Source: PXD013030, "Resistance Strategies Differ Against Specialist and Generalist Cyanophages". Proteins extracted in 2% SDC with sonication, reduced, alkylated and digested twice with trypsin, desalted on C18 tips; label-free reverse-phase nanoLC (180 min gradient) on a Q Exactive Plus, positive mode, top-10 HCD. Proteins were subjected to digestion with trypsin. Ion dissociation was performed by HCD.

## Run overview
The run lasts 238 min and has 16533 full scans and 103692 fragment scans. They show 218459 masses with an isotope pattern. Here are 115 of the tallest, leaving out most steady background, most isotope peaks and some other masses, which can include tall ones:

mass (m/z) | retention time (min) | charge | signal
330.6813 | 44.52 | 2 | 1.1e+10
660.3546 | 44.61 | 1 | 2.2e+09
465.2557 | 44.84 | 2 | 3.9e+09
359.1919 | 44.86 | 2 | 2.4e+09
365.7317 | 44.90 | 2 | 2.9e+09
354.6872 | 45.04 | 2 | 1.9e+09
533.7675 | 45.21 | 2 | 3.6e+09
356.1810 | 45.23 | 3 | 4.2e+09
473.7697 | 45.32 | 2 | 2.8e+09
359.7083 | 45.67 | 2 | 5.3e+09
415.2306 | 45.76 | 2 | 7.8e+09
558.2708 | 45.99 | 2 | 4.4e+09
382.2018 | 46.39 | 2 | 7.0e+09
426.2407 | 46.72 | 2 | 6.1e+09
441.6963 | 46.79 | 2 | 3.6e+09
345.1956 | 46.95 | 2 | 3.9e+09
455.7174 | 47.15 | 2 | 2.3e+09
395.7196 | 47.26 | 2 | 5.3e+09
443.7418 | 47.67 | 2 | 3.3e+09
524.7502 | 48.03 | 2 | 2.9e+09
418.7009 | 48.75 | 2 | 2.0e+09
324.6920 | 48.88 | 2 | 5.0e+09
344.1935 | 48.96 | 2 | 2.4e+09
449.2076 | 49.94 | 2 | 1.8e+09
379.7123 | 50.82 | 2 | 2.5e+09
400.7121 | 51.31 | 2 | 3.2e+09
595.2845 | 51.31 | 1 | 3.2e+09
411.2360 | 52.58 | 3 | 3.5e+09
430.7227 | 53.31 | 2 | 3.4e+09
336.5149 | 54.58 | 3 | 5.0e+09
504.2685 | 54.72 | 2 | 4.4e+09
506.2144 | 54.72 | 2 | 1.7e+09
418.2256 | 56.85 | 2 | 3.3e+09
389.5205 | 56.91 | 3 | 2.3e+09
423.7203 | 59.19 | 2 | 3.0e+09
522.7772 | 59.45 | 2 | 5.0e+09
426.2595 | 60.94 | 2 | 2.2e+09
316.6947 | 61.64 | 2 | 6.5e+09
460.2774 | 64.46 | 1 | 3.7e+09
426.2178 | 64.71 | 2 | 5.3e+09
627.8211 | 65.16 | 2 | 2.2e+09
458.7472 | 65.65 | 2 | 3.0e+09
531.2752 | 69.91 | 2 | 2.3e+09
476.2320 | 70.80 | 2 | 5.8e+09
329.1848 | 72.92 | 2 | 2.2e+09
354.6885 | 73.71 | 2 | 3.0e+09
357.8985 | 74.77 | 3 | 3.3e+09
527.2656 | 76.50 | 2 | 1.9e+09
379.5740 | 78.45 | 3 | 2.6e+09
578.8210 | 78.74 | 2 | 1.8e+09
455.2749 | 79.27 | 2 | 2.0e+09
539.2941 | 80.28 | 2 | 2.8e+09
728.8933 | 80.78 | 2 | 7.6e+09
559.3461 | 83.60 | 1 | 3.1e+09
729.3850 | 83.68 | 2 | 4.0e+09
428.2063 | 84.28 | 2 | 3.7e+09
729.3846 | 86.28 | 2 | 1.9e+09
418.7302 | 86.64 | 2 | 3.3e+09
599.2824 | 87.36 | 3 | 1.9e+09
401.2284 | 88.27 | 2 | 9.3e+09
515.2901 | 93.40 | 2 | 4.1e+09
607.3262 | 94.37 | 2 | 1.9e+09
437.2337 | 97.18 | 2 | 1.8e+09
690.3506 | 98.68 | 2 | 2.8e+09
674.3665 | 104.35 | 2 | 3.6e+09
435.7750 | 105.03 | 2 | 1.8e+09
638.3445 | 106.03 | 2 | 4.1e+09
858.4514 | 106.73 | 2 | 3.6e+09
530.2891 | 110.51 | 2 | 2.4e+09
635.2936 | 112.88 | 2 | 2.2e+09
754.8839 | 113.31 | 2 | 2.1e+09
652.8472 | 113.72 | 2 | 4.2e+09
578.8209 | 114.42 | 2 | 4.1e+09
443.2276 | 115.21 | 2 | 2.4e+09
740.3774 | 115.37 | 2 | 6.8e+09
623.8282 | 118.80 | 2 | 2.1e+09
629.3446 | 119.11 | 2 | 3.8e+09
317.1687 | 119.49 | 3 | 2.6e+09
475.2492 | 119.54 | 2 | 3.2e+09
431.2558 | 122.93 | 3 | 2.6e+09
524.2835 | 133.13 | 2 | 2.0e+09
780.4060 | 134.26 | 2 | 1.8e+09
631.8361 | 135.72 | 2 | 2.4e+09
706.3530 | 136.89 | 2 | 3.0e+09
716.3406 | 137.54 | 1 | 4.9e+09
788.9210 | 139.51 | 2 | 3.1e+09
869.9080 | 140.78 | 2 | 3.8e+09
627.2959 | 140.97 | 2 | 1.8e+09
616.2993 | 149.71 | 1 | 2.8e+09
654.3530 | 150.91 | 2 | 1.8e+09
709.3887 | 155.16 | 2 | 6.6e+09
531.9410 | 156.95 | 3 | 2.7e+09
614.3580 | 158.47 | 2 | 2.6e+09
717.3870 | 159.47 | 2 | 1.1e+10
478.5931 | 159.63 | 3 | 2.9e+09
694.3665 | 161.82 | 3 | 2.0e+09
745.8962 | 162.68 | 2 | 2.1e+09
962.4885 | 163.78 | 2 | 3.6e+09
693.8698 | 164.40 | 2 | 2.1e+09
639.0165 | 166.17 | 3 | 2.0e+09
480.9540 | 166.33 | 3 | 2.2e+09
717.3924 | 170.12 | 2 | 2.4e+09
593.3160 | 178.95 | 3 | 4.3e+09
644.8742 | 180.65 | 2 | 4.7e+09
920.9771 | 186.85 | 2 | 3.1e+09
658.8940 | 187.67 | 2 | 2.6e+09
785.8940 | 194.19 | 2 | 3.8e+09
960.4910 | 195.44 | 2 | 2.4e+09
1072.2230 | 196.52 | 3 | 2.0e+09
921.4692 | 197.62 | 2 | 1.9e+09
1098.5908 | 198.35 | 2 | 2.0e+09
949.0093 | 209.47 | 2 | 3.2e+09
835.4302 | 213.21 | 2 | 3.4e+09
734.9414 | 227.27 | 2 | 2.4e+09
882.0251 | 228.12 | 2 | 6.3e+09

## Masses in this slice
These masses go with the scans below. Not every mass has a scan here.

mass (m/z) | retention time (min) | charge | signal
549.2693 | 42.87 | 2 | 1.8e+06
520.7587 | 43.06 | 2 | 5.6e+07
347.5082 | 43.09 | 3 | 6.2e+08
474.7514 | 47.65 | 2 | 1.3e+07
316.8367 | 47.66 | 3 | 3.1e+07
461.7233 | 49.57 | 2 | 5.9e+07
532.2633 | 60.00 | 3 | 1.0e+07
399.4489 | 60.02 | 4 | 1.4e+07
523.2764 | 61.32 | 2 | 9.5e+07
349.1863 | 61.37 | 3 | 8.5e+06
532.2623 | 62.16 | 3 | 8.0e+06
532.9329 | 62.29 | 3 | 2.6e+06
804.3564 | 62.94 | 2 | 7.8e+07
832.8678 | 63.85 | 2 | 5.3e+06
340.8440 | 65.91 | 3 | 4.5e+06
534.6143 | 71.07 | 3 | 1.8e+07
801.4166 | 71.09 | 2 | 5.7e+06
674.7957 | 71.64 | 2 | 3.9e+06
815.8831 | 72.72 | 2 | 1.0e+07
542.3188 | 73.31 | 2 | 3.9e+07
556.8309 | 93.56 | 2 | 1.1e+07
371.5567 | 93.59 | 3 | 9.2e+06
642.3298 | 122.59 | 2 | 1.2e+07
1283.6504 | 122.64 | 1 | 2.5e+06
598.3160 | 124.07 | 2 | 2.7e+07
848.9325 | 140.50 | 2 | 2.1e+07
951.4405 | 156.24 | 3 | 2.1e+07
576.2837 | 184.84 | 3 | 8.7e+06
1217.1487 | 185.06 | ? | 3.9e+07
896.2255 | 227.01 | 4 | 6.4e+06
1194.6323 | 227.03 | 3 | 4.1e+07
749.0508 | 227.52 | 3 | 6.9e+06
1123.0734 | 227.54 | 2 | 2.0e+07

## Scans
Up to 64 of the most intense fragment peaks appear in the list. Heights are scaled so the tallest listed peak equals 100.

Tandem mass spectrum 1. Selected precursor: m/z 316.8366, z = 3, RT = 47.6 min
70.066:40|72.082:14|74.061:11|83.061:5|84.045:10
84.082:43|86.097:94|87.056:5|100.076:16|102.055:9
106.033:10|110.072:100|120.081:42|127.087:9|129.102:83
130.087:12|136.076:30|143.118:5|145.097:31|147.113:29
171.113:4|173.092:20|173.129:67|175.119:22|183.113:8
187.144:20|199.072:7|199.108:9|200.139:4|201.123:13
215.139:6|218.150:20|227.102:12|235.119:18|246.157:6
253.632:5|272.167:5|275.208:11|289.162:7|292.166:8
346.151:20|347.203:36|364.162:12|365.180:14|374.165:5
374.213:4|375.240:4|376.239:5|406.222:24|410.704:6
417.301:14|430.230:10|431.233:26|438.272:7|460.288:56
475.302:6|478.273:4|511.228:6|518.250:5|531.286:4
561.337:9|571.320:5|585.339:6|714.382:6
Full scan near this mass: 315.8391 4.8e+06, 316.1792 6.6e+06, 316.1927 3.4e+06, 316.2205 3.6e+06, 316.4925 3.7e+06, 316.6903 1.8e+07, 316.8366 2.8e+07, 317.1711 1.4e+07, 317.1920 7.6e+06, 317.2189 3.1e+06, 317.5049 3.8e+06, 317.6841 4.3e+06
Peptide: HPEFYKK, 99%
Annotation: P immonium = 70.07 | y1(2+) = 74.06 | E-18 immonium = 84.05 | K-17 immonium = 84.08 | E immonium = 102.06 | H immonium = 110.07 | F immonium = 120.08 | y1-18 = 129.10 | y1-17 = 130.09 | Y immonium = 136.08 | y1 = 147.11 | b2 = 235.12 | y2 = 275.21 | b3-18 = 346.15 | b3 = 364.16 | y6(2+) = 406.22 | y3 = 438.27 | b4 = 511.23 | y4 = 585.34 | y5 = 714.38

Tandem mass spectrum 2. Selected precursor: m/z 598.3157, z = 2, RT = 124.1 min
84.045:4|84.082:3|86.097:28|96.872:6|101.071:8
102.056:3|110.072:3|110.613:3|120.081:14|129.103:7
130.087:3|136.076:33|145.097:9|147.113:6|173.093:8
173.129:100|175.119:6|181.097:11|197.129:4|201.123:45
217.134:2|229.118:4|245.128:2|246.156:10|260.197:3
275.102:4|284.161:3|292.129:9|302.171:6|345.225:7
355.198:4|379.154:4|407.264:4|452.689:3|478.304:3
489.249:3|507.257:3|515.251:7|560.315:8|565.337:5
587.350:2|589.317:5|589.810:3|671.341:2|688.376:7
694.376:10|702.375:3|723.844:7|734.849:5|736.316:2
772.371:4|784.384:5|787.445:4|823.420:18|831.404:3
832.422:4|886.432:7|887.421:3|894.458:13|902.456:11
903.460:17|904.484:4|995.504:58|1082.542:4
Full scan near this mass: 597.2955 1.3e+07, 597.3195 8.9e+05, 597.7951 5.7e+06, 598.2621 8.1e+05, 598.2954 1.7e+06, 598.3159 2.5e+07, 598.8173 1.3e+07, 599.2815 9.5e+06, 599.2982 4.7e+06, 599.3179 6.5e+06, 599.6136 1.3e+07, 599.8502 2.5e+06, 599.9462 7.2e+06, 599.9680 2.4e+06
Peptide: TVTAEESAFLK, 99%
Annotation: E-18 immonium = 84.05 | K-17 immonium = 84.08 | L/I immonium = 86.10 | E immonium = 102.06 | F immonium = 120.08 | y1-18 = 129.10 | y1-17 = 130.09 | internal TA-28 = 145.10 | y1 = 147.11 | internal TA = 173.09 | a2 = 173.13 | b2 = 201.12 | y2 = 260.20 | b3-18 = 284.16 | b3 = 302.17 | b4-18 = 355.20 | y3 = 407.26 | y4 = 478.30 | y9-18(2+) = 489.25 | y5 = 565.34 | y6 = 694.38 | y7 = 823.42 | y8 = 894.46 | y9 = 995.50

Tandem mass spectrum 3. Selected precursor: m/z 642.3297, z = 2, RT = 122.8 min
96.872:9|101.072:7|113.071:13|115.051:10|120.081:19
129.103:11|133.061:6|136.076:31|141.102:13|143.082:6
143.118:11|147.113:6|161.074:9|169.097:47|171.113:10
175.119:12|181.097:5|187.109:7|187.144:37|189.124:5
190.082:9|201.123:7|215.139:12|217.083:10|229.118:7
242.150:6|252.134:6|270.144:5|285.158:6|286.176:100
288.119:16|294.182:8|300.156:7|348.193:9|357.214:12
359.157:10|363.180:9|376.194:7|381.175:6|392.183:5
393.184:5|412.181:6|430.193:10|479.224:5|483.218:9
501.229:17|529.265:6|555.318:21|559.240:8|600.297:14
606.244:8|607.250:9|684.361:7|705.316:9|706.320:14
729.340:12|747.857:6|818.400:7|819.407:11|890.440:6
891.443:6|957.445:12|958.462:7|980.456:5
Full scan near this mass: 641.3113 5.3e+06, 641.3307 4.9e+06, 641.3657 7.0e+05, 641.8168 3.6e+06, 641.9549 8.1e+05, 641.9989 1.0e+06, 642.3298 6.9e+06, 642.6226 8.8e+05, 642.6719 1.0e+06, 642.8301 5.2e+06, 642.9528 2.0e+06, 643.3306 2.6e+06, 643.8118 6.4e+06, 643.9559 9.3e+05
Peptide: TDAAAAVEPTAPAV, 99%
Annotation: y2-18 = 171.11 | y2 = 189.12 | b2 = 217.08 | internal AAV = 242.15 | internal PTA-18 = 252.13 | internal PTA = 270.14 | internal AAAA = 285.16 | y3 = 286.18 | b3 = 288.12 | internal AVE = 300.16 | y4 = 357.21 | b4 = 359.16 | b5-18 = 412.18 | b5 = 430.19 | b6-18 = 483.22 | b6 = 501.23 | y6 = 555.32 | b7 = 600.30 | y7 = 684.36 | b8 = 729.34 | b11-18 = 980.46

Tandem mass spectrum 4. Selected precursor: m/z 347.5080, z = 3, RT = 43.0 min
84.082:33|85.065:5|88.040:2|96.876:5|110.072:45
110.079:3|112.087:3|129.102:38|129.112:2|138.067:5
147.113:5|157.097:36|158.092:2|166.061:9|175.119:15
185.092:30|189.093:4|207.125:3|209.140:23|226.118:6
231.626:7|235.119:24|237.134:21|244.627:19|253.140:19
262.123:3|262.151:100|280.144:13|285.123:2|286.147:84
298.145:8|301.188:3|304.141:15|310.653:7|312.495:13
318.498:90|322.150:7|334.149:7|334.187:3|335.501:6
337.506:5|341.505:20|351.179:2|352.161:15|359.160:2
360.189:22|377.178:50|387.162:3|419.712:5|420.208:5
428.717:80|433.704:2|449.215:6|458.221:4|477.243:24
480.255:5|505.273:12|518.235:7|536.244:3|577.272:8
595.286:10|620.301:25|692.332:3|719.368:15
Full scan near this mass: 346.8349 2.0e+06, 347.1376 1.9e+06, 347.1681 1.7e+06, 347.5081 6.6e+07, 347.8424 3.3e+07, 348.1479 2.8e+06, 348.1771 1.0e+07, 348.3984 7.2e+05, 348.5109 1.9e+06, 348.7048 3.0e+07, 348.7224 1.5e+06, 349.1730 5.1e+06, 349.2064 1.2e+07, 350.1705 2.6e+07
Peptide: SPHVDKDSR, 99%
Annotation: K-17 immonium = 84.08 | D immonium = 88.04 | H immonium = 110.07 | R-17 immonium = 112.09 | a2 = 157.10 | y1-17 = 158.09 | y1 = 175.12 | b2 = 185.09 | y3(2+) = 189.09 | internal PH-28 = 207.13 | internal HV-28 = 209.14 | internal PH = 235.12 | internal HV = 237.13 | y4-17(2+) = 244.63 | y4(2+) = 253.14 | y2 = 262.15 | y7(3+) = 286.15 | b3-18 = 304.14 | y5(2+) = 310.65 | y8(3+) = 318.50 | b3 = 322.15 | internal PHV = 334.19 | p-18(3+) = 341.51 | y6-18(2+) = 351.18 | internal HVD = 352.16 | y6(2+) = 360.19 | y3 = 377.18 | y7-18(2+) = 419.71 | y7-17(2+) = 420.21 | y7(2+) = 428.72 | b8(2+) = 433.70 | internal PHVD = 449.22 | internal VDKD = 458.22 | y8(2+) = 477.24 | internal HVDK = 480.26 | y4 = 505.27 | b5-18 = 518.24 | b5 = 536.24 | y5 = 620.30 | internal PHVDKD = 692.33 | y6 = 719.37

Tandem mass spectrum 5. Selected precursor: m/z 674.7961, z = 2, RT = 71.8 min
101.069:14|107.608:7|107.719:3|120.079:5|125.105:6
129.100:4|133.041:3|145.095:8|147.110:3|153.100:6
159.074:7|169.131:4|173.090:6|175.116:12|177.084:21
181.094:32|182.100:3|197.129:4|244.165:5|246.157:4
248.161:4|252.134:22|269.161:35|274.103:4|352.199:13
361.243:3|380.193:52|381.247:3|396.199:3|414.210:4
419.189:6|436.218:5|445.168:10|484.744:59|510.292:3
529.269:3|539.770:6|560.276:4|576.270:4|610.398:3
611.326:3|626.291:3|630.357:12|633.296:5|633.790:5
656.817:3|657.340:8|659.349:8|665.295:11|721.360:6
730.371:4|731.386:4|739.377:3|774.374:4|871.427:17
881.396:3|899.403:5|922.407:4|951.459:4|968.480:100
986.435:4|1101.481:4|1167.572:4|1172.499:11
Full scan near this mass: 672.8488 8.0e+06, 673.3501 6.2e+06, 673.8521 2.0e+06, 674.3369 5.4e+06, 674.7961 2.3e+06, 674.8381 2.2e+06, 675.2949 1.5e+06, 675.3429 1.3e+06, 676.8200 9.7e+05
Peptide: EAGRPDLC(cam)SN(deam)ASA, 90%
Annotation: y2-18 = 159.07 | a2 = 173.09 | y2 = 177.08 | b4-18 = 396.20 | b4 = 414.21 | b6 = 626.29 | b7-18 = 721.36 | b7 = 739.38 | b8-18 = 881.40 | b8 = 899.40 | b9 = 986.44 | b11 = 1172.50

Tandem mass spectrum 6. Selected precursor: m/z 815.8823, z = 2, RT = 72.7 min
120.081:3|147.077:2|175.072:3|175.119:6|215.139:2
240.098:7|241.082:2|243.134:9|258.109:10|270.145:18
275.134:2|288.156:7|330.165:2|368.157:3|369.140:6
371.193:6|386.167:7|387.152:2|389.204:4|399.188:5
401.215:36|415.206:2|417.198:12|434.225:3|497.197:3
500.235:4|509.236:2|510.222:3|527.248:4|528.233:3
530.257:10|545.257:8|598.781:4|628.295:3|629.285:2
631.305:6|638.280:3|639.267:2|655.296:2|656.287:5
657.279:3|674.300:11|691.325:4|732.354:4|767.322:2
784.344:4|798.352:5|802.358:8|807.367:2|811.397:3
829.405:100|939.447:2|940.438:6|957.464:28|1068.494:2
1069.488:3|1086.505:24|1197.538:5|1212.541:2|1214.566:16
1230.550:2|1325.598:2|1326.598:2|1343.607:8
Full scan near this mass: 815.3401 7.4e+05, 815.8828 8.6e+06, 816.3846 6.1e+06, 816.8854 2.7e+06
Peptide: SSLEQEQPTTEPER, 99%
Annotation: a2 = 147.08 | b2 = 175.07 | y1 = 175.12 | internal LE-28 = 215.14 | internal EQ-18 = 240.10 | internal LE = 243.13 | internal EQ = 258.11 | b3-18 = 270.15 | b3 = 288.16 | internal SLE = 330.17 | internal QEQ-18 = 368.16 | internal EQE-18 = 369.14 | internal LEQ = 371.19 | internal QEQ = 386.17 | internal EQE = 387.15 | a4 = 389.20 | b4-18 = 399.19 | y3 = 401.22 | y7(2+) = 415.21 | b4 = 417.20 | internal LEQE = 500.24 | b5-18 = 527.25 | b5-17 = 528.23 | y4 = 530.26 | b5 = 545.26 | y10-18(2+) = 598.78 | y5 = 631.31 | internal PTTEPE = 655.30 | b6-18 = 656.29 | b6-17 = 657.28 | b6 = 674.30 | y6 = 732.35 | b7-18 = 784.34 | b7 = 802.36 | p-17(2+) = 807.37 | y7-18 = 811.40 | y7 = 829.41 | y8-18 = 939.45 | y8-17 = 940.44 | y8 = 957.46 | y9-18 = 1068.49 | y9-17 = 1069.49 | y9 = 1086.51 | y10-17 = 1197.54 | b11-18 = 1212.54 | y10 = 1214.57 | b11 = 1230.55 | y11-18 = 1325.60 | y11-18 iso1 = 1326.60 | y11 = 1343.61

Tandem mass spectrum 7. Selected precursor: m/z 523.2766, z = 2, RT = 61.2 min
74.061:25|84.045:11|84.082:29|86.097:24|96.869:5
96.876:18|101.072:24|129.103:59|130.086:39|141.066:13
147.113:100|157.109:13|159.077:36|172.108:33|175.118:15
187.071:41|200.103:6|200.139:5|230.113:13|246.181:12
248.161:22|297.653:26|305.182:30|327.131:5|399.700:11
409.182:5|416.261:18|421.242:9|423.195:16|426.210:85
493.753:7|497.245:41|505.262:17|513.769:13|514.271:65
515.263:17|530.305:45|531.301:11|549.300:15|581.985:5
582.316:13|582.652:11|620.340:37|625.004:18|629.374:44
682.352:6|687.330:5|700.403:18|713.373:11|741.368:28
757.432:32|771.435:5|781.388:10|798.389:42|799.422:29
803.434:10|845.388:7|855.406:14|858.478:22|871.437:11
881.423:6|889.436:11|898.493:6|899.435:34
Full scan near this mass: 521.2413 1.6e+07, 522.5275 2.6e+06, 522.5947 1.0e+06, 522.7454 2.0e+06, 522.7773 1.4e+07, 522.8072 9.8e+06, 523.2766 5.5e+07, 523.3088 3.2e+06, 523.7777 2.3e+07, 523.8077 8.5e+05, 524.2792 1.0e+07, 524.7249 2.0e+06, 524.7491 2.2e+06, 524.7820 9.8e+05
Peptide: RGPDAPFGTK, 99%
Annotation: T immonium = 74.06 | K-17 immonium = 84.08 | y1-18 = 129.10 | y1-17 = 130.09 | internal GT-18 = 141.07 | y1 = 147.11 | internal GT = 159.08 | y2 = 248.16 | b6(2+) = 297.65 | y3 = 305.18 | b8(2+) = 399.70 | b4-17 = 409.18 | b4 = 426.21 | b5 = 497.25 | p-18(2+) = 514.27 | y5 = 549.30 | y6 = 620.34 | a7 = 713.37 | b7 = 741.37 | b8 = 798.39 | y9-18 = 871.44 | b9-18 = 881.42 | y9 = 889.44 | b9 = 899.44
Apparently also in the isolation window: GETGAVNAAVR (2+, m/z 522.78): y1 = 175.12 | b2 = 187.07 | y4 = 416.26 | y5 = 530.31 | y6 = 629.37 | y8 = 757.43 | y9 = 858.48

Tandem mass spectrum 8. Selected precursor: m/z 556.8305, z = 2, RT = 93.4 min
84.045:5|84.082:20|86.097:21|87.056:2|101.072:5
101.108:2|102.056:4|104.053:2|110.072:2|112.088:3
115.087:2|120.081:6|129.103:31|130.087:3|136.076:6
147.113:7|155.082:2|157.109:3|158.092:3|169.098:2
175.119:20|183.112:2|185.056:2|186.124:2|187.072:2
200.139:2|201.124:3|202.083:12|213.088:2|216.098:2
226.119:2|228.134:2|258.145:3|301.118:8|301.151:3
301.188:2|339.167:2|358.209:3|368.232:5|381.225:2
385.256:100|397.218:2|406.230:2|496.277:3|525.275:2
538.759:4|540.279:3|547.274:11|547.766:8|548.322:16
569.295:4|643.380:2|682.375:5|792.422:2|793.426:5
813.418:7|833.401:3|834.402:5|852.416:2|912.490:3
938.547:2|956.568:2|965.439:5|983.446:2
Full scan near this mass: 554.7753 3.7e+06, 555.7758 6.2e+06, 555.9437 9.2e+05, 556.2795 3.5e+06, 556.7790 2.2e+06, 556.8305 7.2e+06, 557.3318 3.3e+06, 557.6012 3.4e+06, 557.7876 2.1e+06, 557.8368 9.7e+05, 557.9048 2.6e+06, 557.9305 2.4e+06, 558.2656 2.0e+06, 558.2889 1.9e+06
Peptide: RALEALAAAAR, 90%
Annotation: E-18 immonium = 84.05 | L/I immonium = 86.10 | E immonium = 102.06 | R-17 immonium = 112.09 | y1-18 = 157.11 | y1-17 = 158.09 | y1 = 175.12 | p-17(2+) = 548.32 | y7 = 643.38 | b10 = 938.55 | y10 = 956.57

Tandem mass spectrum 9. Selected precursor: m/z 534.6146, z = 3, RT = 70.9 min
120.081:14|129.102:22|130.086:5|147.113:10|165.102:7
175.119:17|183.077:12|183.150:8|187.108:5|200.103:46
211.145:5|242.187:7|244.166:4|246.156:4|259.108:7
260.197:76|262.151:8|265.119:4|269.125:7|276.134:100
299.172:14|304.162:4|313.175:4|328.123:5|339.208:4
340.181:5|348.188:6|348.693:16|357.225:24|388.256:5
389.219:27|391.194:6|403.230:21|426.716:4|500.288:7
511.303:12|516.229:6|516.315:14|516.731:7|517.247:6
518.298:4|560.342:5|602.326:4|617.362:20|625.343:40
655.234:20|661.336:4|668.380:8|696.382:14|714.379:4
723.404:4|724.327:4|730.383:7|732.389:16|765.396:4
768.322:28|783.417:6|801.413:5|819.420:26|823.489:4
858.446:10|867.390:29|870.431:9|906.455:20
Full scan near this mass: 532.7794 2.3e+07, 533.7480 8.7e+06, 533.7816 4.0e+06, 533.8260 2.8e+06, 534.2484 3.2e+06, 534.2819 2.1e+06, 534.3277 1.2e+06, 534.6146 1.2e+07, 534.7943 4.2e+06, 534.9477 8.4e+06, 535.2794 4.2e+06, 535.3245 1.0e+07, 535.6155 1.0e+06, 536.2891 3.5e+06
Peptide: RVTPGNASSDTIVER, 99%
Annotation: b2-17(2+) = 120.08 | y1 = 175.12 | internal PGN = 269.13 | y2 = 304.16 | b6(2+) = 313.18 | b7-17(2+) = 340.18 | b7(2+) = 348.69 | b3 = 357.23 | y3 = 403.23 | b9-18(2+) = 426.72 | b5 = 511.30 | y4 = 516.32 | y5 = 617.36 | b6 = 625.34 | a7 = 668.38 | b7 = 696.38 | y6-18 = 714.38 | y6 = 732.39 | b8-18 = 765.40 | b8 = 783.42 | y7-18 = 801.41 | y7 = 819.42 | y8 = 906.46

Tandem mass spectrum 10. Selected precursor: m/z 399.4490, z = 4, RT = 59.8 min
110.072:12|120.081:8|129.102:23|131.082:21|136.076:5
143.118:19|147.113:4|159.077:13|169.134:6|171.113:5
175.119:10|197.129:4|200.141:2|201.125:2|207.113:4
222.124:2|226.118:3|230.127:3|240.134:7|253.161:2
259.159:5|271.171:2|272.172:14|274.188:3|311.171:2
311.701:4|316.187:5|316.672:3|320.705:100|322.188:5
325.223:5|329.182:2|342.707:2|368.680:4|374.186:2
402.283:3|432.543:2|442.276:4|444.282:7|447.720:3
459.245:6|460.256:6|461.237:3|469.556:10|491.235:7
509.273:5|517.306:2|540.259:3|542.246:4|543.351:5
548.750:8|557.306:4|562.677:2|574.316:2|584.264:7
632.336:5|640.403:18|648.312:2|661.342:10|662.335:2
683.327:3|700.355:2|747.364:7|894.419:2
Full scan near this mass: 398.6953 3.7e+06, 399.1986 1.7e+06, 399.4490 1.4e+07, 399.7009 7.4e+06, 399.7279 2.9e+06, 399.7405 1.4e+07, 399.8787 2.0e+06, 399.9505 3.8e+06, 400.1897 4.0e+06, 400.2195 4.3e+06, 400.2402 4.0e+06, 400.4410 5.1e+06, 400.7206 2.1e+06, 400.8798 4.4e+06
Peptide: AVEKAN(deam)SFDDDKVR, 99%
Annotation: F immonium = 120.08 | a2 = 143.12 | b2 = 171.11 | y1 = 175.12 | y4(2+) = 259.16 | y2 = 274.19 | internal EKA-18 = 311.17 | y5(2+) = 316.67 | internal EKA = 329.18 | y6(2+) = 374.19 | y3 = 402.28 | y11(3+) = 432.54 | y7(2+) = 447.72 | y8(2+) = 491.24 | y4 = 517.31 | y9(2+) = 548.75 | y10(2+) = 584.26 | y5 = 632.34 | y11(2+) = 648.31 | y6 = 747.36

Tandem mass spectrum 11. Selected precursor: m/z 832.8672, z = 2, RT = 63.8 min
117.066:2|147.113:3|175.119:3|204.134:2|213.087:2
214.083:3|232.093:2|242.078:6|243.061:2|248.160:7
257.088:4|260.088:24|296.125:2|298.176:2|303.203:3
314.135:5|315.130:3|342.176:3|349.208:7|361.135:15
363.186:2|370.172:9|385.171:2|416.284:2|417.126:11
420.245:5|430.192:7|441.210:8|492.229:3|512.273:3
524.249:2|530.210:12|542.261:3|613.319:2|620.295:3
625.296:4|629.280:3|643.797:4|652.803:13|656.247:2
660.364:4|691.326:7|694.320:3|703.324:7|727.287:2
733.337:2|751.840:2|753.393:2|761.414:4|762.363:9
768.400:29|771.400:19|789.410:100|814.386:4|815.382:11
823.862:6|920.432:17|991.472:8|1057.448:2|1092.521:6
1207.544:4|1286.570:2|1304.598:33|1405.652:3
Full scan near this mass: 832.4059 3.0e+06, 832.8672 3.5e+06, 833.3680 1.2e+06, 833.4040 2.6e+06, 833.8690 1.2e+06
Peptide: (cam)-SDTPDTASAAAQEDTK, 65% or SD(cam)TPDTASAAAQEDTK, 5% or something unlisted, 30%
Positional isomers that this scan does not fully resolve.
Annotation for the first candidate: a1 = 117.07 | y1 = 147.11 | internal PD = 213.09 | a2 = 232.09 | b2-18 = 242.08 | y2 = 248.16 | b2 = 260.09 | internal DTP-18 = 296.13 | internal DTP = 314.14 | internal AAAQ = 342.18 | b3 = 361.14 | y3 = 363.19 | internal PDTA = 385.17 | y4 = 492.23 | y5 = 620.30 | y13-18(2+) = 643.80 | y13(2+) = 652.80 | b6-18 = 656.25 | y6 = 691.33 | y14-18(2+) = 694.32 | y14(2+) = 703.32 | b7-18 = 727.29 | y15-18(2+) = 751.84 | y7 = 762.36 | y8-18 = 815.38 | p-18(2+) = 823.86 | y9 = 920.43 | y10 = 991.47 | y11 = 1092.52 | y12 = 1207.54 | y13 = 1304.60 | y14 = 1405.65

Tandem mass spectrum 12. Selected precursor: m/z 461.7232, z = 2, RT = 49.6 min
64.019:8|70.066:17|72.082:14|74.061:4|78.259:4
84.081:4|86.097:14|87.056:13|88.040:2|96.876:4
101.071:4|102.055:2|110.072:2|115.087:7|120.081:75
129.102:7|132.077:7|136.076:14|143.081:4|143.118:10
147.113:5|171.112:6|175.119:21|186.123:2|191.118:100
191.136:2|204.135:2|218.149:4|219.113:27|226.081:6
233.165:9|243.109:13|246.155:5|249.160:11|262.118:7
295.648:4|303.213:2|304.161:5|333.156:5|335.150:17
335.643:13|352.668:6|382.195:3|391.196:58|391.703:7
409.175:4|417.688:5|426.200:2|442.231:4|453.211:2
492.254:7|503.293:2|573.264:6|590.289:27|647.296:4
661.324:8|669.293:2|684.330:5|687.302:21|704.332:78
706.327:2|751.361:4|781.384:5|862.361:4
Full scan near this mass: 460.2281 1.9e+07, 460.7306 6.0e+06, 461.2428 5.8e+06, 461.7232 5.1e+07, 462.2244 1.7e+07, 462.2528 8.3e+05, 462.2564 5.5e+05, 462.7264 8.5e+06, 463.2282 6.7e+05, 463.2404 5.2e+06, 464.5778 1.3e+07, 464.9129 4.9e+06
Peptide: AFNQASER, 99%
Annotation: N immonium = 87.06 | Q immonium = 101.07 | E immonium = 102.06 | F immonium = 120.08 | y1 = 175.12 | a2 = 191.12 | b2 = 219.11 | internal NQ = 243.11 | internal FN = 262.12 | y5(2+) = 295.65 | y2 = 304.16 | b3 = 333.16 | y6(2+) = 352.67 | y3 = 391.20 | y7-17(2+) = 417.69 | y7(2+) = 426.20 | p-17(2+) = 453.21 | y5-17 = 573.26 | y5 = 590.29 | y6-17 = 687.30 | y6 = 704.33

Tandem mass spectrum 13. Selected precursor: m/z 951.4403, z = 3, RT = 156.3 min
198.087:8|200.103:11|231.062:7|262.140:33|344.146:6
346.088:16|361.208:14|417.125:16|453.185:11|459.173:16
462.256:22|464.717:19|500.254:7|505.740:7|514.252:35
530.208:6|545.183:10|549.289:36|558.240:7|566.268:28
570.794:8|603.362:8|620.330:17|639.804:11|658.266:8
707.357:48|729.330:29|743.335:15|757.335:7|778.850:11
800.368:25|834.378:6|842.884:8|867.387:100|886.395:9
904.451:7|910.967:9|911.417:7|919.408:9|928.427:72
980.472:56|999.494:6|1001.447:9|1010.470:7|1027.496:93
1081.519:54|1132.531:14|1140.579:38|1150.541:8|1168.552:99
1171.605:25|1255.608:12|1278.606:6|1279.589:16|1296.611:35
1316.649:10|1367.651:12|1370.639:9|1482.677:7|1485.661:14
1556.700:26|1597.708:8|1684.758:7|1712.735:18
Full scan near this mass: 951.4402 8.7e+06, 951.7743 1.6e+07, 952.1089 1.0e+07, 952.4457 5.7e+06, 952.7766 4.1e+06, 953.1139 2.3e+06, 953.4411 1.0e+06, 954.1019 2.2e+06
Peptide: SNNHIYAQVIDDDAQSTLC(cam)SASTVDK, 99%
Annotation: internal AQ = 200.10 | internal DD = 231.06 | y2 = 262.14 | internal IDD = 344.15 | internal DDD = 346.09 | y3 = 361.21 | internal DDDA = 417.13 | b4 = 453.19 | internal IDDD = 459.17 | y4 = 462.26 | b8(2+) = 464.72 | b9-17(2+) = 505.74 | b9(2+) = 514.25 | y5 = 549.29 | b5 = 566.27 | b10(2+) = 570.79 | y6 = 620.33 | y12-18(2+) = 639.80 | y7 = 707.36 | b6 = 729.33 | b13(2+) = 743.34 | b14(2+) = 778.85 | b7 = 800.37 | b15(2+) = 842.88 | y8 = 867.39 | b16(2+) = 886.40 | b8 = 928.43 | y9 = 980.47 | a9 = 999.49 | b9-17 = 1010.47 | b9 = 1027.50 | y10 = 1081.52 | b10 = 1140.58 | y11-18 = 1150.54 | y11 = 1168.55 | b11 = 1255.61 | y12-18 = 1278.61 | y12-17 = 1279.59 | y12 = 1296.61 | y13 = 1367.65 | b12 = 1370.64 | y14 = 1482.68 | b13 = 1485.66 | b14 = 1556.70 | y15 = 1597.71 | b15 = 1684.76 | y16 = 1712.74

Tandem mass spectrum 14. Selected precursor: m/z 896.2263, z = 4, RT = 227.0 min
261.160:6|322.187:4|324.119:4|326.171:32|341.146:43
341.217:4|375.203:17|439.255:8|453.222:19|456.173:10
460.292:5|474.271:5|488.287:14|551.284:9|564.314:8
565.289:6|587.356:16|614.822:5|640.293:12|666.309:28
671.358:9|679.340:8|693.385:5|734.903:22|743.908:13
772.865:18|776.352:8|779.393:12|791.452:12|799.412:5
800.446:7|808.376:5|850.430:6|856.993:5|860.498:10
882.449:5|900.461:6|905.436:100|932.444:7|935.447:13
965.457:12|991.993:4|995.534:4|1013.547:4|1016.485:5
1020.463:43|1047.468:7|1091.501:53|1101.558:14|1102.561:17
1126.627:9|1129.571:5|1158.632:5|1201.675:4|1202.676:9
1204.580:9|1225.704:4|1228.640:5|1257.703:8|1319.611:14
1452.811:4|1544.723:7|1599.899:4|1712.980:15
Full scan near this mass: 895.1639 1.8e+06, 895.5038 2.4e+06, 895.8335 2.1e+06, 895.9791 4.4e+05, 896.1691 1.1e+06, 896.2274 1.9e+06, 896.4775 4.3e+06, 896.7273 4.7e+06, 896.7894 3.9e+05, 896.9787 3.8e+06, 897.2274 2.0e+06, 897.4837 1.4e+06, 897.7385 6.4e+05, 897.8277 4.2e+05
Peptide: FINLVSC(cam)KPVVQTLLPLDPQDIADPEDEIFR, 90%
Annotation: b2 = 261.16 | y2 = 322.19 | internal PLD = 326.17 | internal DPQ = 341.15 | internal INL = 341.22 | b3 = 375.20 | internal LPLD = 439.26 | y7(2+) = 453.22 | internal DPQD = 456.17 | a4 = 460.29 | b4 = 488.29 | internal PLDPQ = 551.28 | y4 = 564.31 | b5 = 587.36 | internal PQDIAD = 640.29 | internal PLDPQD = 666.31 | y5 = 679.34 | b12(2+) = 693.39 | b13-18(2+) = 734.90 | b13(2+) = 743.91 | y13(2+) = 772.87 | b14-18(2+) = 791.45 | b14(2+) = 800.45 | y6 = 808.38 | b15(2+) = 856.99 | y7 = 905.44 | y16(2+) = 935.45 | y17(2+) = 991.99 | y8 = 1020.46 | y9 = 1091.50 | b10 = 1158.63 | y10 = 1204.58 | b11 = 1257.70 | y11 = 1319.61 | y13 = 1544.72 | b14 = 1599.90 | b15 = 1712.98

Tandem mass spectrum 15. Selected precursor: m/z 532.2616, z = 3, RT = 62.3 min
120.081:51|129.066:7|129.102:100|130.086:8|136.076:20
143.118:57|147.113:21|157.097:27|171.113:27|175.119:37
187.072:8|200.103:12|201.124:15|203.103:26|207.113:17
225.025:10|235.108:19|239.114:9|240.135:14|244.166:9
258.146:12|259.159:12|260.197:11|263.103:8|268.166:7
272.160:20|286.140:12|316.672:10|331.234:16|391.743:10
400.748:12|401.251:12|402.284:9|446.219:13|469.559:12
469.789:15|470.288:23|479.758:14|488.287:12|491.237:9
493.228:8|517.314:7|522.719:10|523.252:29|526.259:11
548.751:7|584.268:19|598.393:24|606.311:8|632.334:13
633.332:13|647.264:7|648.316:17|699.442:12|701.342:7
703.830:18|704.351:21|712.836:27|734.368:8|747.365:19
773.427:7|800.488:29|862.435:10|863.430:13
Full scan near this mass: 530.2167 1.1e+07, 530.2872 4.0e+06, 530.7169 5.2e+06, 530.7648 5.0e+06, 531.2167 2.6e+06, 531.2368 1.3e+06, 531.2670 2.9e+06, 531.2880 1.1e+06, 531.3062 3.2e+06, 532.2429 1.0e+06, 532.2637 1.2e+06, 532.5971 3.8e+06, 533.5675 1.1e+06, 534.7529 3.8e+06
Same neutral mass as scan 10, in a different charge state, but 2 min later. The peaks in common include that scan's y4(2+), y5, y5(2+), y6, y8(2+), y9(2+), y10(2+) and y11(2+).
Peptide: AVEKAN(deam)SFDDDKVR, 99%
Annotation: F immonium = 120.08 | a2 = 143.12 | b2 = 171.11 | y1 = 175.12 | y4(2+) = 259.16 | a3 = 272.16 | y5(2+) = 316.67 | y3 = 402.28 | y8(2+) = 491.24 | y4 = 517.31 | p-18(3+) = 526.26 | y9(2+) = 548.75 | y10(2+) = 584.27 | y5 = 632.33 | y11(2+) = 648.32 | b7 = 701.34 | y12-18(2+) = 703.83 | y12(2+) = 712.84 | y6 = 747.37

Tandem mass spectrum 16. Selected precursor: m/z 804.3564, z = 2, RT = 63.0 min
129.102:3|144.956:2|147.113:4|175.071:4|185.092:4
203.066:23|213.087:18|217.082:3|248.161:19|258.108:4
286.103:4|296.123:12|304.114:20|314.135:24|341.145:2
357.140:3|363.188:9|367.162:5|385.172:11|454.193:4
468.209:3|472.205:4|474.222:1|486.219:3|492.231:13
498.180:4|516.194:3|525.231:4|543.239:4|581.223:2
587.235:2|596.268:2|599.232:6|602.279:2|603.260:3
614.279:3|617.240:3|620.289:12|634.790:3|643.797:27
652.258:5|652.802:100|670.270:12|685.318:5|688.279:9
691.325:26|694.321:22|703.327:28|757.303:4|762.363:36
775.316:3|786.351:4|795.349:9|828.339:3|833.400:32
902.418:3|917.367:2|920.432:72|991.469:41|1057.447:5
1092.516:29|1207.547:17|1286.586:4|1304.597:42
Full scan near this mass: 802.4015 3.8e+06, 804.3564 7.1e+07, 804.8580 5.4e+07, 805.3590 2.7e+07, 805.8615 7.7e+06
Peptide: SDTPDTASAAAQEDTK, 99%
Annotation: y1-18 = 129.10 | y1 = 147.11 | a2 = 175.07 | internal PD-28 = 185.09 | b2 = 203.07 | internal PD = 213.09 | internal DT = 217.08 | y2 = 248.16 | internal QE = 258.11 | b3-18 = 286.10 | internal DTP-18 = 296.12 | b3 = 304.11 | internal DTP = 314.14 | y3 = 363.19 | internal PDTA = 385.17 | internal PDTAS = 472.21 | y4-18 = 474.22 | y4 = 492.23 | b5-18 = 498.18 | b5 = 516.19 | internal PDTASA = 543.24 | b6-18 = 599.23 | y5-18 = 602.28 | y5-17 = 603.26 | b6 = 617.24 | y5 = 620.29 | y13-18(2+) = 643.80 | y13(2+) = 652.80 | b7-18 = 670.27 | b7 = 688.28 | y6 = 691.33 | y14-18(2+) = 694.32 | y14(2+) = 703.33 | b8-18 = 757.30 | y7 = 762.36 | b8 = 775.32 | p-18(2+) = 795.35 | b9-18 = 828.34 | y8 = 833.40 | y9-18 = 902.42 | y9 = 920.43 | y10 = 991.47 | y11 = 1092.52 | y12 = 1207.55 | y13-18 = 1286.59 | y13 = 1304.60

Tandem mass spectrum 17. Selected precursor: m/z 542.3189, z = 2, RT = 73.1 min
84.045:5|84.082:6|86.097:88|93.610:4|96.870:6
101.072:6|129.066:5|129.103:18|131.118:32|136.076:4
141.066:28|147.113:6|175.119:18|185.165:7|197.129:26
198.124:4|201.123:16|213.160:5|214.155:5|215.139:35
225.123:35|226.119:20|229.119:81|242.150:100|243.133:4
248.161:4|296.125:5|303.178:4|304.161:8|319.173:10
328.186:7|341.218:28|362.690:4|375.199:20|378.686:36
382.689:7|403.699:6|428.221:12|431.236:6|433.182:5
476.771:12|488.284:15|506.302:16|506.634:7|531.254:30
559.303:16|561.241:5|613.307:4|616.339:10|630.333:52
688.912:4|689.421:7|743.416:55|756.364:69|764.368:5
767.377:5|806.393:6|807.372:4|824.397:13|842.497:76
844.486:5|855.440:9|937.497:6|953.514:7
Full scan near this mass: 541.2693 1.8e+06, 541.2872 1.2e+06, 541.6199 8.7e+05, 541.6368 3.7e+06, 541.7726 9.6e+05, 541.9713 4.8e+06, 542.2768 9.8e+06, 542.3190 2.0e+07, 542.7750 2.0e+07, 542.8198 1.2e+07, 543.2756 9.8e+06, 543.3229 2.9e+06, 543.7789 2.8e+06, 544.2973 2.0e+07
Peptide: LQVIAQQQR, 99%
Annotation: Q-17 immonium = 84.05 | L/I immonium = 86.10 | Q immonium = 101.07 | y1 = 175.12 | internal VI-28 = 185.17 | internal VI = 213.16 | a2 = 214.16 | b2-17 = 225.12 | b2 = 242.15 | y2 = 303.18 | b3 = 341.22 | y3 = 431.24 | y5-17 = 613.31 | y5 = 630.33 | y6 = 743.42 | y8-17 = 953.51

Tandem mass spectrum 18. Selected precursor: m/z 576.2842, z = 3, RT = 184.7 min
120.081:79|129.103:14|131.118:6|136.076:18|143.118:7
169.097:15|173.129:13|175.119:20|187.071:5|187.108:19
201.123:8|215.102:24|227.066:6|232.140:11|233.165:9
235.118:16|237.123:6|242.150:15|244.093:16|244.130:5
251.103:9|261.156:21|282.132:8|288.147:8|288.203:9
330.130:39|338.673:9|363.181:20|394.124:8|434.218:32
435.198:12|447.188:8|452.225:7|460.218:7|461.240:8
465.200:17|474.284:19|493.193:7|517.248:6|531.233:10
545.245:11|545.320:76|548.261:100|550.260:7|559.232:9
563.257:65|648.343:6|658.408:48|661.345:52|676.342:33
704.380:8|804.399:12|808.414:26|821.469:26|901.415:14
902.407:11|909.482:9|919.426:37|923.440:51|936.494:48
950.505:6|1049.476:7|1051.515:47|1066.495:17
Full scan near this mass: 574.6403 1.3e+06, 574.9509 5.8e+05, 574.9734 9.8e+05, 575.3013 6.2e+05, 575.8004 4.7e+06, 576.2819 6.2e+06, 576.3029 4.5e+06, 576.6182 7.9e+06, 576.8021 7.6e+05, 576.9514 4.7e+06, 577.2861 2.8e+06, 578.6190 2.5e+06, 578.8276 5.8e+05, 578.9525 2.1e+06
Peptide: HPAEQLQDFLNAMGR, 99%
Annotation: F immonium = 120.08 | internal PA = 169.10 | y1 = 175.12 | y2 = 232.14 | b2 = 235.12 | internal QL = 242.15 | internal QD = 244.09 | b5(2+) = 282.13 | b3-18 = 288.15 | b6(2+) = 338.67 | y3 = 363.18 | y4 = 434.22 | b4 = 435.20 | b8(2+) = 460.22 | y9-18(2+) = 517.25 | y5-17 = 531.23 | b5-18 = 545.25 | y5 = 548.26 | b5 = 563.26 | a6 = 648.34 | y6 = 661.35 | b6 = 676.34 | b7 = 804.40 | y7 = 808.41 | b8-18 = 901.42 | b8-17 = 902.41 | b8 = 919.43 | y8 = 923.44 | b9-17 = 1049.48 | b9 = 1066.50
Apparently also in the isolation window: VDDYIAWLR (2+, m/z 575.80): b2 = 215.10 | y2 = 288.20 | b3 = 330.13 | y3 = 474.28 | b4 = 493.19 | y4 = 545.32 | y5 = 658.41 | y6 = 821.47 | y7 = 936.49 | y8 = 1051.52

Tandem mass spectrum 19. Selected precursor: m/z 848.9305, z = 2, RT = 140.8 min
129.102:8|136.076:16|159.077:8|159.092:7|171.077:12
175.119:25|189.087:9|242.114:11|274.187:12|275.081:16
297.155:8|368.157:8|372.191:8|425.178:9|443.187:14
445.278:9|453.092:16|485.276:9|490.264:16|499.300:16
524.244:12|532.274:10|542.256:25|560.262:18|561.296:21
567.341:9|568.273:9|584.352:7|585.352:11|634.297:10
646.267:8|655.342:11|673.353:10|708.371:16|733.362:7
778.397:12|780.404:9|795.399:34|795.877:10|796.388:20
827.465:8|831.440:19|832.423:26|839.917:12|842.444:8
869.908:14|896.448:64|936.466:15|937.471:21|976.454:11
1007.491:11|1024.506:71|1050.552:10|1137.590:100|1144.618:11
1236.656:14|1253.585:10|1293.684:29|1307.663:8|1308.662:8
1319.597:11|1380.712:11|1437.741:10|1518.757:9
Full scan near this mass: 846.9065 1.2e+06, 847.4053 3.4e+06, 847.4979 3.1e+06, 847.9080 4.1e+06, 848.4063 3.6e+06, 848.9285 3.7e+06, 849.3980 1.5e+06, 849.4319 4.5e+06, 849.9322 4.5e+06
Peptide: TSAGSGVLQTSFASEVR, 99%
Annotation: internal SA = 159.08 | b2-18 = 171.08 | y1 = 175.12 | b2 = 189.09 | b3-18 = 242.11 | y2 = 274.19 | b6-18 = 443.19 | y4 = 490.26 | a7 = 532.27 | b7-18 = 542.26 | b7 = 560.26 | y5 = 561.30 | b8-18 = 655.34 | b8 = 673.35 | y6 = 708.37 | y7 = 795.40 | p-18(2+) = 839.92 | y8 = 896.45 | y9-17 = 1007.49 | y9 = 1024.51 | y10 = 1137.59 | y11 = 1236.66 | y12 = 1293.68 | y13 = 1380.71 | y14 = 1437.74

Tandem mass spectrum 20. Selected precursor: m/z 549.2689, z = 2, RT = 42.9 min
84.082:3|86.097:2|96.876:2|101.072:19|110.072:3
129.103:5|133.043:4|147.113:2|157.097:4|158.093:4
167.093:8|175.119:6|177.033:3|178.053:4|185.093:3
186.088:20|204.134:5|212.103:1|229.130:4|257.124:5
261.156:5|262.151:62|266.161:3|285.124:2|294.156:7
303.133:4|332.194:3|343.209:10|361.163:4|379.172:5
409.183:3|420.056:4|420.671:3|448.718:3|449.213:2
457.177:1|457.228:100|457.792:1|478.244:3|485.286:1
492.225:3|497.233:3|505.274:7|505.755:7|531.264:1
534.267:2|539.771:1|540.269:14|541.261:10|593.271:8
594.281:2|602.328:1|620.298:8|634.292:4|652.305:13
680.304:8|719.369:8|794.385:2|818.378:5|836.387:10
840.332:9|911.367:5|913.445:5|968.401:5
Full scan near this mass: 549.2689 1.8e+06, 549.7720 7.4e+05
Compared with scan 4, the neutral mass is about 57.02 Da heavier. Shared peaks include scan 4's b2, y1, y2, y4, y5 and y6. Moved by the same mass, divided by the ion's charge: that scan's b3 to 379.17, b5 to 593.27, y7(2+) to 457.23, y8(2+) to 505.76.
Peptide: SPH(cam)VDKDSR, 90%
Annotation: K-17 immonium = 84.08 | H immonium = 110.07 | a2 = 157.10 | y1-17 = 158.09 | y1 = 175.12 | b2 = 185.09 | y2 = 262.15 | internal H(cam)V-28 = 266.16 | internal H(cam)V = 294.16 | b3-18 = 361.16 | b3 = 379.17 | internal H(cam)VD = 409.18 | y7-17(2+) = 448.72 | y7(2+) = 457.23 | b4 = 478.24 | y4 = 505.27 | y8(2+) = 505.76 | p-18(2+) = 540.27 | b5 = 593.27 | y5 = 620.30 | y6 = 719.37 | b7-18 = 818.38 | b7 = 836.39 | y7 = 913.45

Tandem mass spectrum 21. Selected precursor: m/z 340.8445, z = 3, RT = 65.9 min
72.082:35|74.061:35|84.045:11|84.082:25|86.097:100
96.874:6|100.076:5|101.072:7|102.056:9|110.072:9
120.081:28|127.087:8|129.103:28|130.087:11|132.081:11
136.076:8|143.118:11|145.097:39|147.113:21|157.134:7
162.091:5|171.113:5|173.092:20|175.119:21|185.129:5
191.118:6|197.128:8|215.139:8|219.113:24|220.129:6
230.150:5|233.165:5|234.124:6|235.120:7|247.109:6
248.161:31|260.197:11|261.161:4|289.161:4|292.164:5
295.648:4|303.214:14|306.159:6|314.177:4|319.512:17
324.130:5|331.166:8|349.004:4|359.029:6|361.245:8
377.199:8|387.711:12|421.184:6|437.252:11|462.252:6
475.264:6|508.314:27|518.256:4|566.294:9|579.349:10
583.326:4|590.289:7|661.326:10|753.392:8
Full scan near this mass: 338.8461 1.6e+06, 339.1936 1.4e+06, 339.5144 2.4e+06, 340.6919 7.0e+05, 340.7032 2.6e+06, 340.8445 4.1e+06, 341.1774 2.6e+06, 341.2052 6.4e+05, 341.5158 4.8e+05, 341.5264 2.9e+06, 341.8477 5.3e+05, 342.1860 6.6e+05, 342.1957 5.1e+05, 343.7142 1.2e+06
Peptide: M(ox)VFHEITK, 99%
Annotation: V immonium = 72.08 | y1(2+) = 74.06 | E-18 immonium = 84.05 | K-17 immonium = 84.08 | L/I immonium = 86.10 | E immonium = 102.06 | H immonium = 110.07 | F immonium = 120.08 | y1-18 = 129.10 | y1-17 = 130.09 | y1 = 147.11 | internal IT-18 = 197.13 | internal IT = 215.14 | a2 = 219.11 | y2-18 = 230.15 | b2 = 247.11 | y2 = 248.16 | y5(2+) = 314.18 | p-64(3+) = 319.51 | y3 = 361.25 | y6(2+) = 387.71

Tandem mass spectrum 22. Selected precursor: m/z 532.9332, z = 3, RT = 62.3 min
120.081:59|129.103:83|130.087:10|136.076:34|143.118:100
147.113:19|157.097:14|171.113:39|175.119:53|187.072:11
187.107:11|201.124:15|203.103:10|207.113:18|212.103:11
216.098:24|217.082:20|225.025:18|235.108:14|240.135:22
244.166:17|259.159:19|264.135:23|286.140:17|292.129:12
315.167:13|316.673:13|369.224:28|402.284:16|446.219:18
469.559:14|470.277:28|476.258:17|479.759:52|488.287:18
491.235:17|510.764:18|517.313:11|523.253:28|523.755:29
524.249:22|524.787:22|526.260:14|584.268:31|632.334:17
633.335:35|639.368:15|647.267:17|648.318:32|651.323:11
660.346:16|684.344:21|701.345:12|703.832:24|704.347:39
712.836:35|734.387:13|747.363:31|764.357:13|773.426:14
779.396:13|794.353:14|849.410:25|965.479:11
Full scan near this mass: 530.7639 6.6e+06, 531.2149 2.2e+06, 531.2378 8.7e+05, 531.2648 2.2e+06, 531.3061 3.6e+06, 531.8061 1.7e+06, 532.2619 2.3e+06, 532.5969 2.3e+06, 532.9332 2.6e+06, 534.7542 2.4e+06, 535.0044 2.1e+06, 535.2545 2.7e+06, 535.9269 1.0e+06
Peptide: AVEKAN(deam)SFDDDKVR selected as M+2, 90%
Annotation: F immonium = 120.08 | a2 = 143.12 | b2 = 171.11 | y1 = 175.12 | y4(2+) = 259.16 | internal KAN(deam) = 315.17 | y5(2+) = 316.67 | y3 = 402.28 | y8(2+) = 491.24 | y4 = 517.31 | p-18(3+) = 526.26 | y10(2+) = 584.27 | y5 = 632.33 | y5 iso1 = 633.34 | y11(2+) = 648.32 | b7 = 701.35 | y12-18(2+) = 703.83 | y12(2+) = 712.84 | y6 = 747.36

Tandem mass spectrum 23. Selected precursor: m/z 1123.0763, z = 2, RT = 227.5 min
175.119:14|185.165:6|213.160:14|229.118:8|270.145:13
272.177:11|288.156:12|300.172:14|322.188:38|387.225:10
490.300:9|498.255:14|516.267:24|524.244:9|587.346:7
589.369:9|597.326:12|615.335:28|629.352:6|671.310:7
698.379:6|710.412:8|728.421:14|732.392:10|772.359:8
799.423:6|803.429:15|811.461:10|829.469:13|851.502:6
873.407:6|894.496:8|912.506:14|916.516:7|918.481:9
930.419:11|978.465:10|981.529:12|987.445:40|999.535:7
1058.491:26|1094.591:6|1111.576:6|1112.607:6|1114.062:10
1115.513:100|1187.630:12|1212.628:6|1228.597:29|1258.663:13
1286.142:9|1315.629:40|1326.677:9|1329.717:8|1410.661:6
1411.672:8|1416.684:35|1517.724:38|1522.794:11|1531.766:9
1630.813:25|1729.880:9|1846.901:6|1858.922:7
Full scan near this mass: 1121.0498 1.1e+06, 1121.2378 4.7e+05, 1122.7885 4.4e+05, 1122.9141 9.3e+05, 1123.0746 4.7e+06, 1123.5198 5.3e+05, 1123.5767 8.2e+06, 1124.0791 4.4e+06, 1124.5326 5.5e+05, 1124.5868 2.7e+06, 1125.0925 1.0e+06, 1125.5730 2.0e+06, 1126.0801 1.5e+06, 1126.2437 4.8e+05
Peptide: SSLVEVLTTSIGAGGTTFSDFR, 99%
Annotation: y1 = 175.12 | internal LV-28 = 185.17 | internal LV = 213.16 | internal VE = 229.12 | b3-18 = 270.15 | b3 = 288.16 | y2 = 322.19 | b4 = 387.23 | b5-18 = 498.26 | b5 = 516.27 | y4 = 524.24 | b6-18 = 597.33 | b6 = 615.34 | y5 = 671.31 | b7-18 = 710.41 | b7 = 728.42 | y6 = 772.36 | b8-18 = 811.46 | b8 = 829.47 | y7 = 873.41 | b9-18 = 912.51 | y9 = 987.45 | b10-18 = 999.54 | y10 = 1058.49 | b11-18 = 1112.61 | p-18(2+) = 1114.06 | y11 = 1115.51 | y12 = 1228.60 | y13 = 1315.63 | y14 = 1416.68 | y15 = 1517.72 | y16 = 1630.81 | y17 = 1729.88 | y18 = 1858.92

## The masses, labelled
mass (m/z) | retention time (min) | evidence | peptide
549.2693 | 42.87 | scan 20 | SPH(cam)VDKDSR
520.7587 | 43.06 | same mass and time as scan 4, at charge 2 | SPHVDKDSR
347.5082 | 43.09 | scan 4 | SPHVDKDSR
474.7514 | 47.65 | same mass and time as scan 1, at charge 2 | HPEFYKK
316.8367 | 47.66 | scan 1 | HPEFYKK
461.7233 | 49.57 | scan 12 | AFNQASER
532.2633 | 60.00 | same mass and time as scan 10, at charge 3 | AVEKAN(deam)SFDDDKVR
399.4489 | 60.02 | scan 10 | AVEKAN(deam)SFDDDKVR
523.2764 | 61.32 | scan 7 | RGPDAPFGTK
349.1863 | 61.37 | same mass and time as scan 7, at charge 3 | RGPDAPFGTK
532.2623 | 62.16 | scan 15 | AVEKAN(deam)SFDDDKVR
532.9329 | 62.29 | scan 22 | AVEKAN(deam)SFDDDKVR selected as M+2
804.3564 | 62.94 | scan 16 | SDTPDTASAAAQEDTK
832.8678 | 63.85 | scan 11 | (cam)-SDTPDTASAAAQEDTK (uncertain)
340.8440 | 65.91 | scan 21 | M(ox)VFHEITK
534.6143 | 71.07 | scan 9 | RVTPGNASSDTIVER
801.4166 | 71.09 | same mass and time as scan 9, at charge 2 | RVTPGNASSDTIVER
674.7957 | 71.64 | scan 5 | EAGRPDLC(cam)SN(deam)ASA
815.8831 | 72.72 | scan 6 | SSLEQEQPTTEPER
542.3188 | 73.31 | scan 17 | LQVIAQQQR
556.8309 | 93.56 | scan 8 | RALEALAAAAR
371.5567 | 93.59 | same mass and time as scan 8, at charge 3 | RALEALAAAAR
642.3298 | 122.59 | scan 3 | TDAAAAVEPTAPAV
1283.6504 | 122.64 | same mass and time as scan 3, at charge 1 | TDAAAAVEPTAPAV
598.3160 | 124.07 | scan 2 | TVTAEESAFLK
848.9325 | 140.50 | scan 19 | TSAGSGVLQTSFASEVR
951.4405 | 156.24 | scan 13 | SNNHIYAQVIDDDAQSTLC(cam)SASTVDK
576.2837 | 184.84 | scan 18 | HPAEQLQDFLNAMGR
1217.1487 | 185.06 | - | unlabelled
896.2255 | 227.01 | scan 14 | FINLVSC(cam)KPVVQTLLPLDPQDIADPEDEIFR
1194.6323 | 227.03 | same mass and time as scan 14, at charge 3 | FINLVSC(cam)KPVVQTLLPLDPQDIADPEDEIFR
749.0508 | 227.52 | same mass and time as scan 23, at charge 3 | SSLVEVLTTSIGAGGTTFSDFR
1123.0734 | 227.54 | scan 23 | SSLVEVLTTSIGAGGTTFSDFR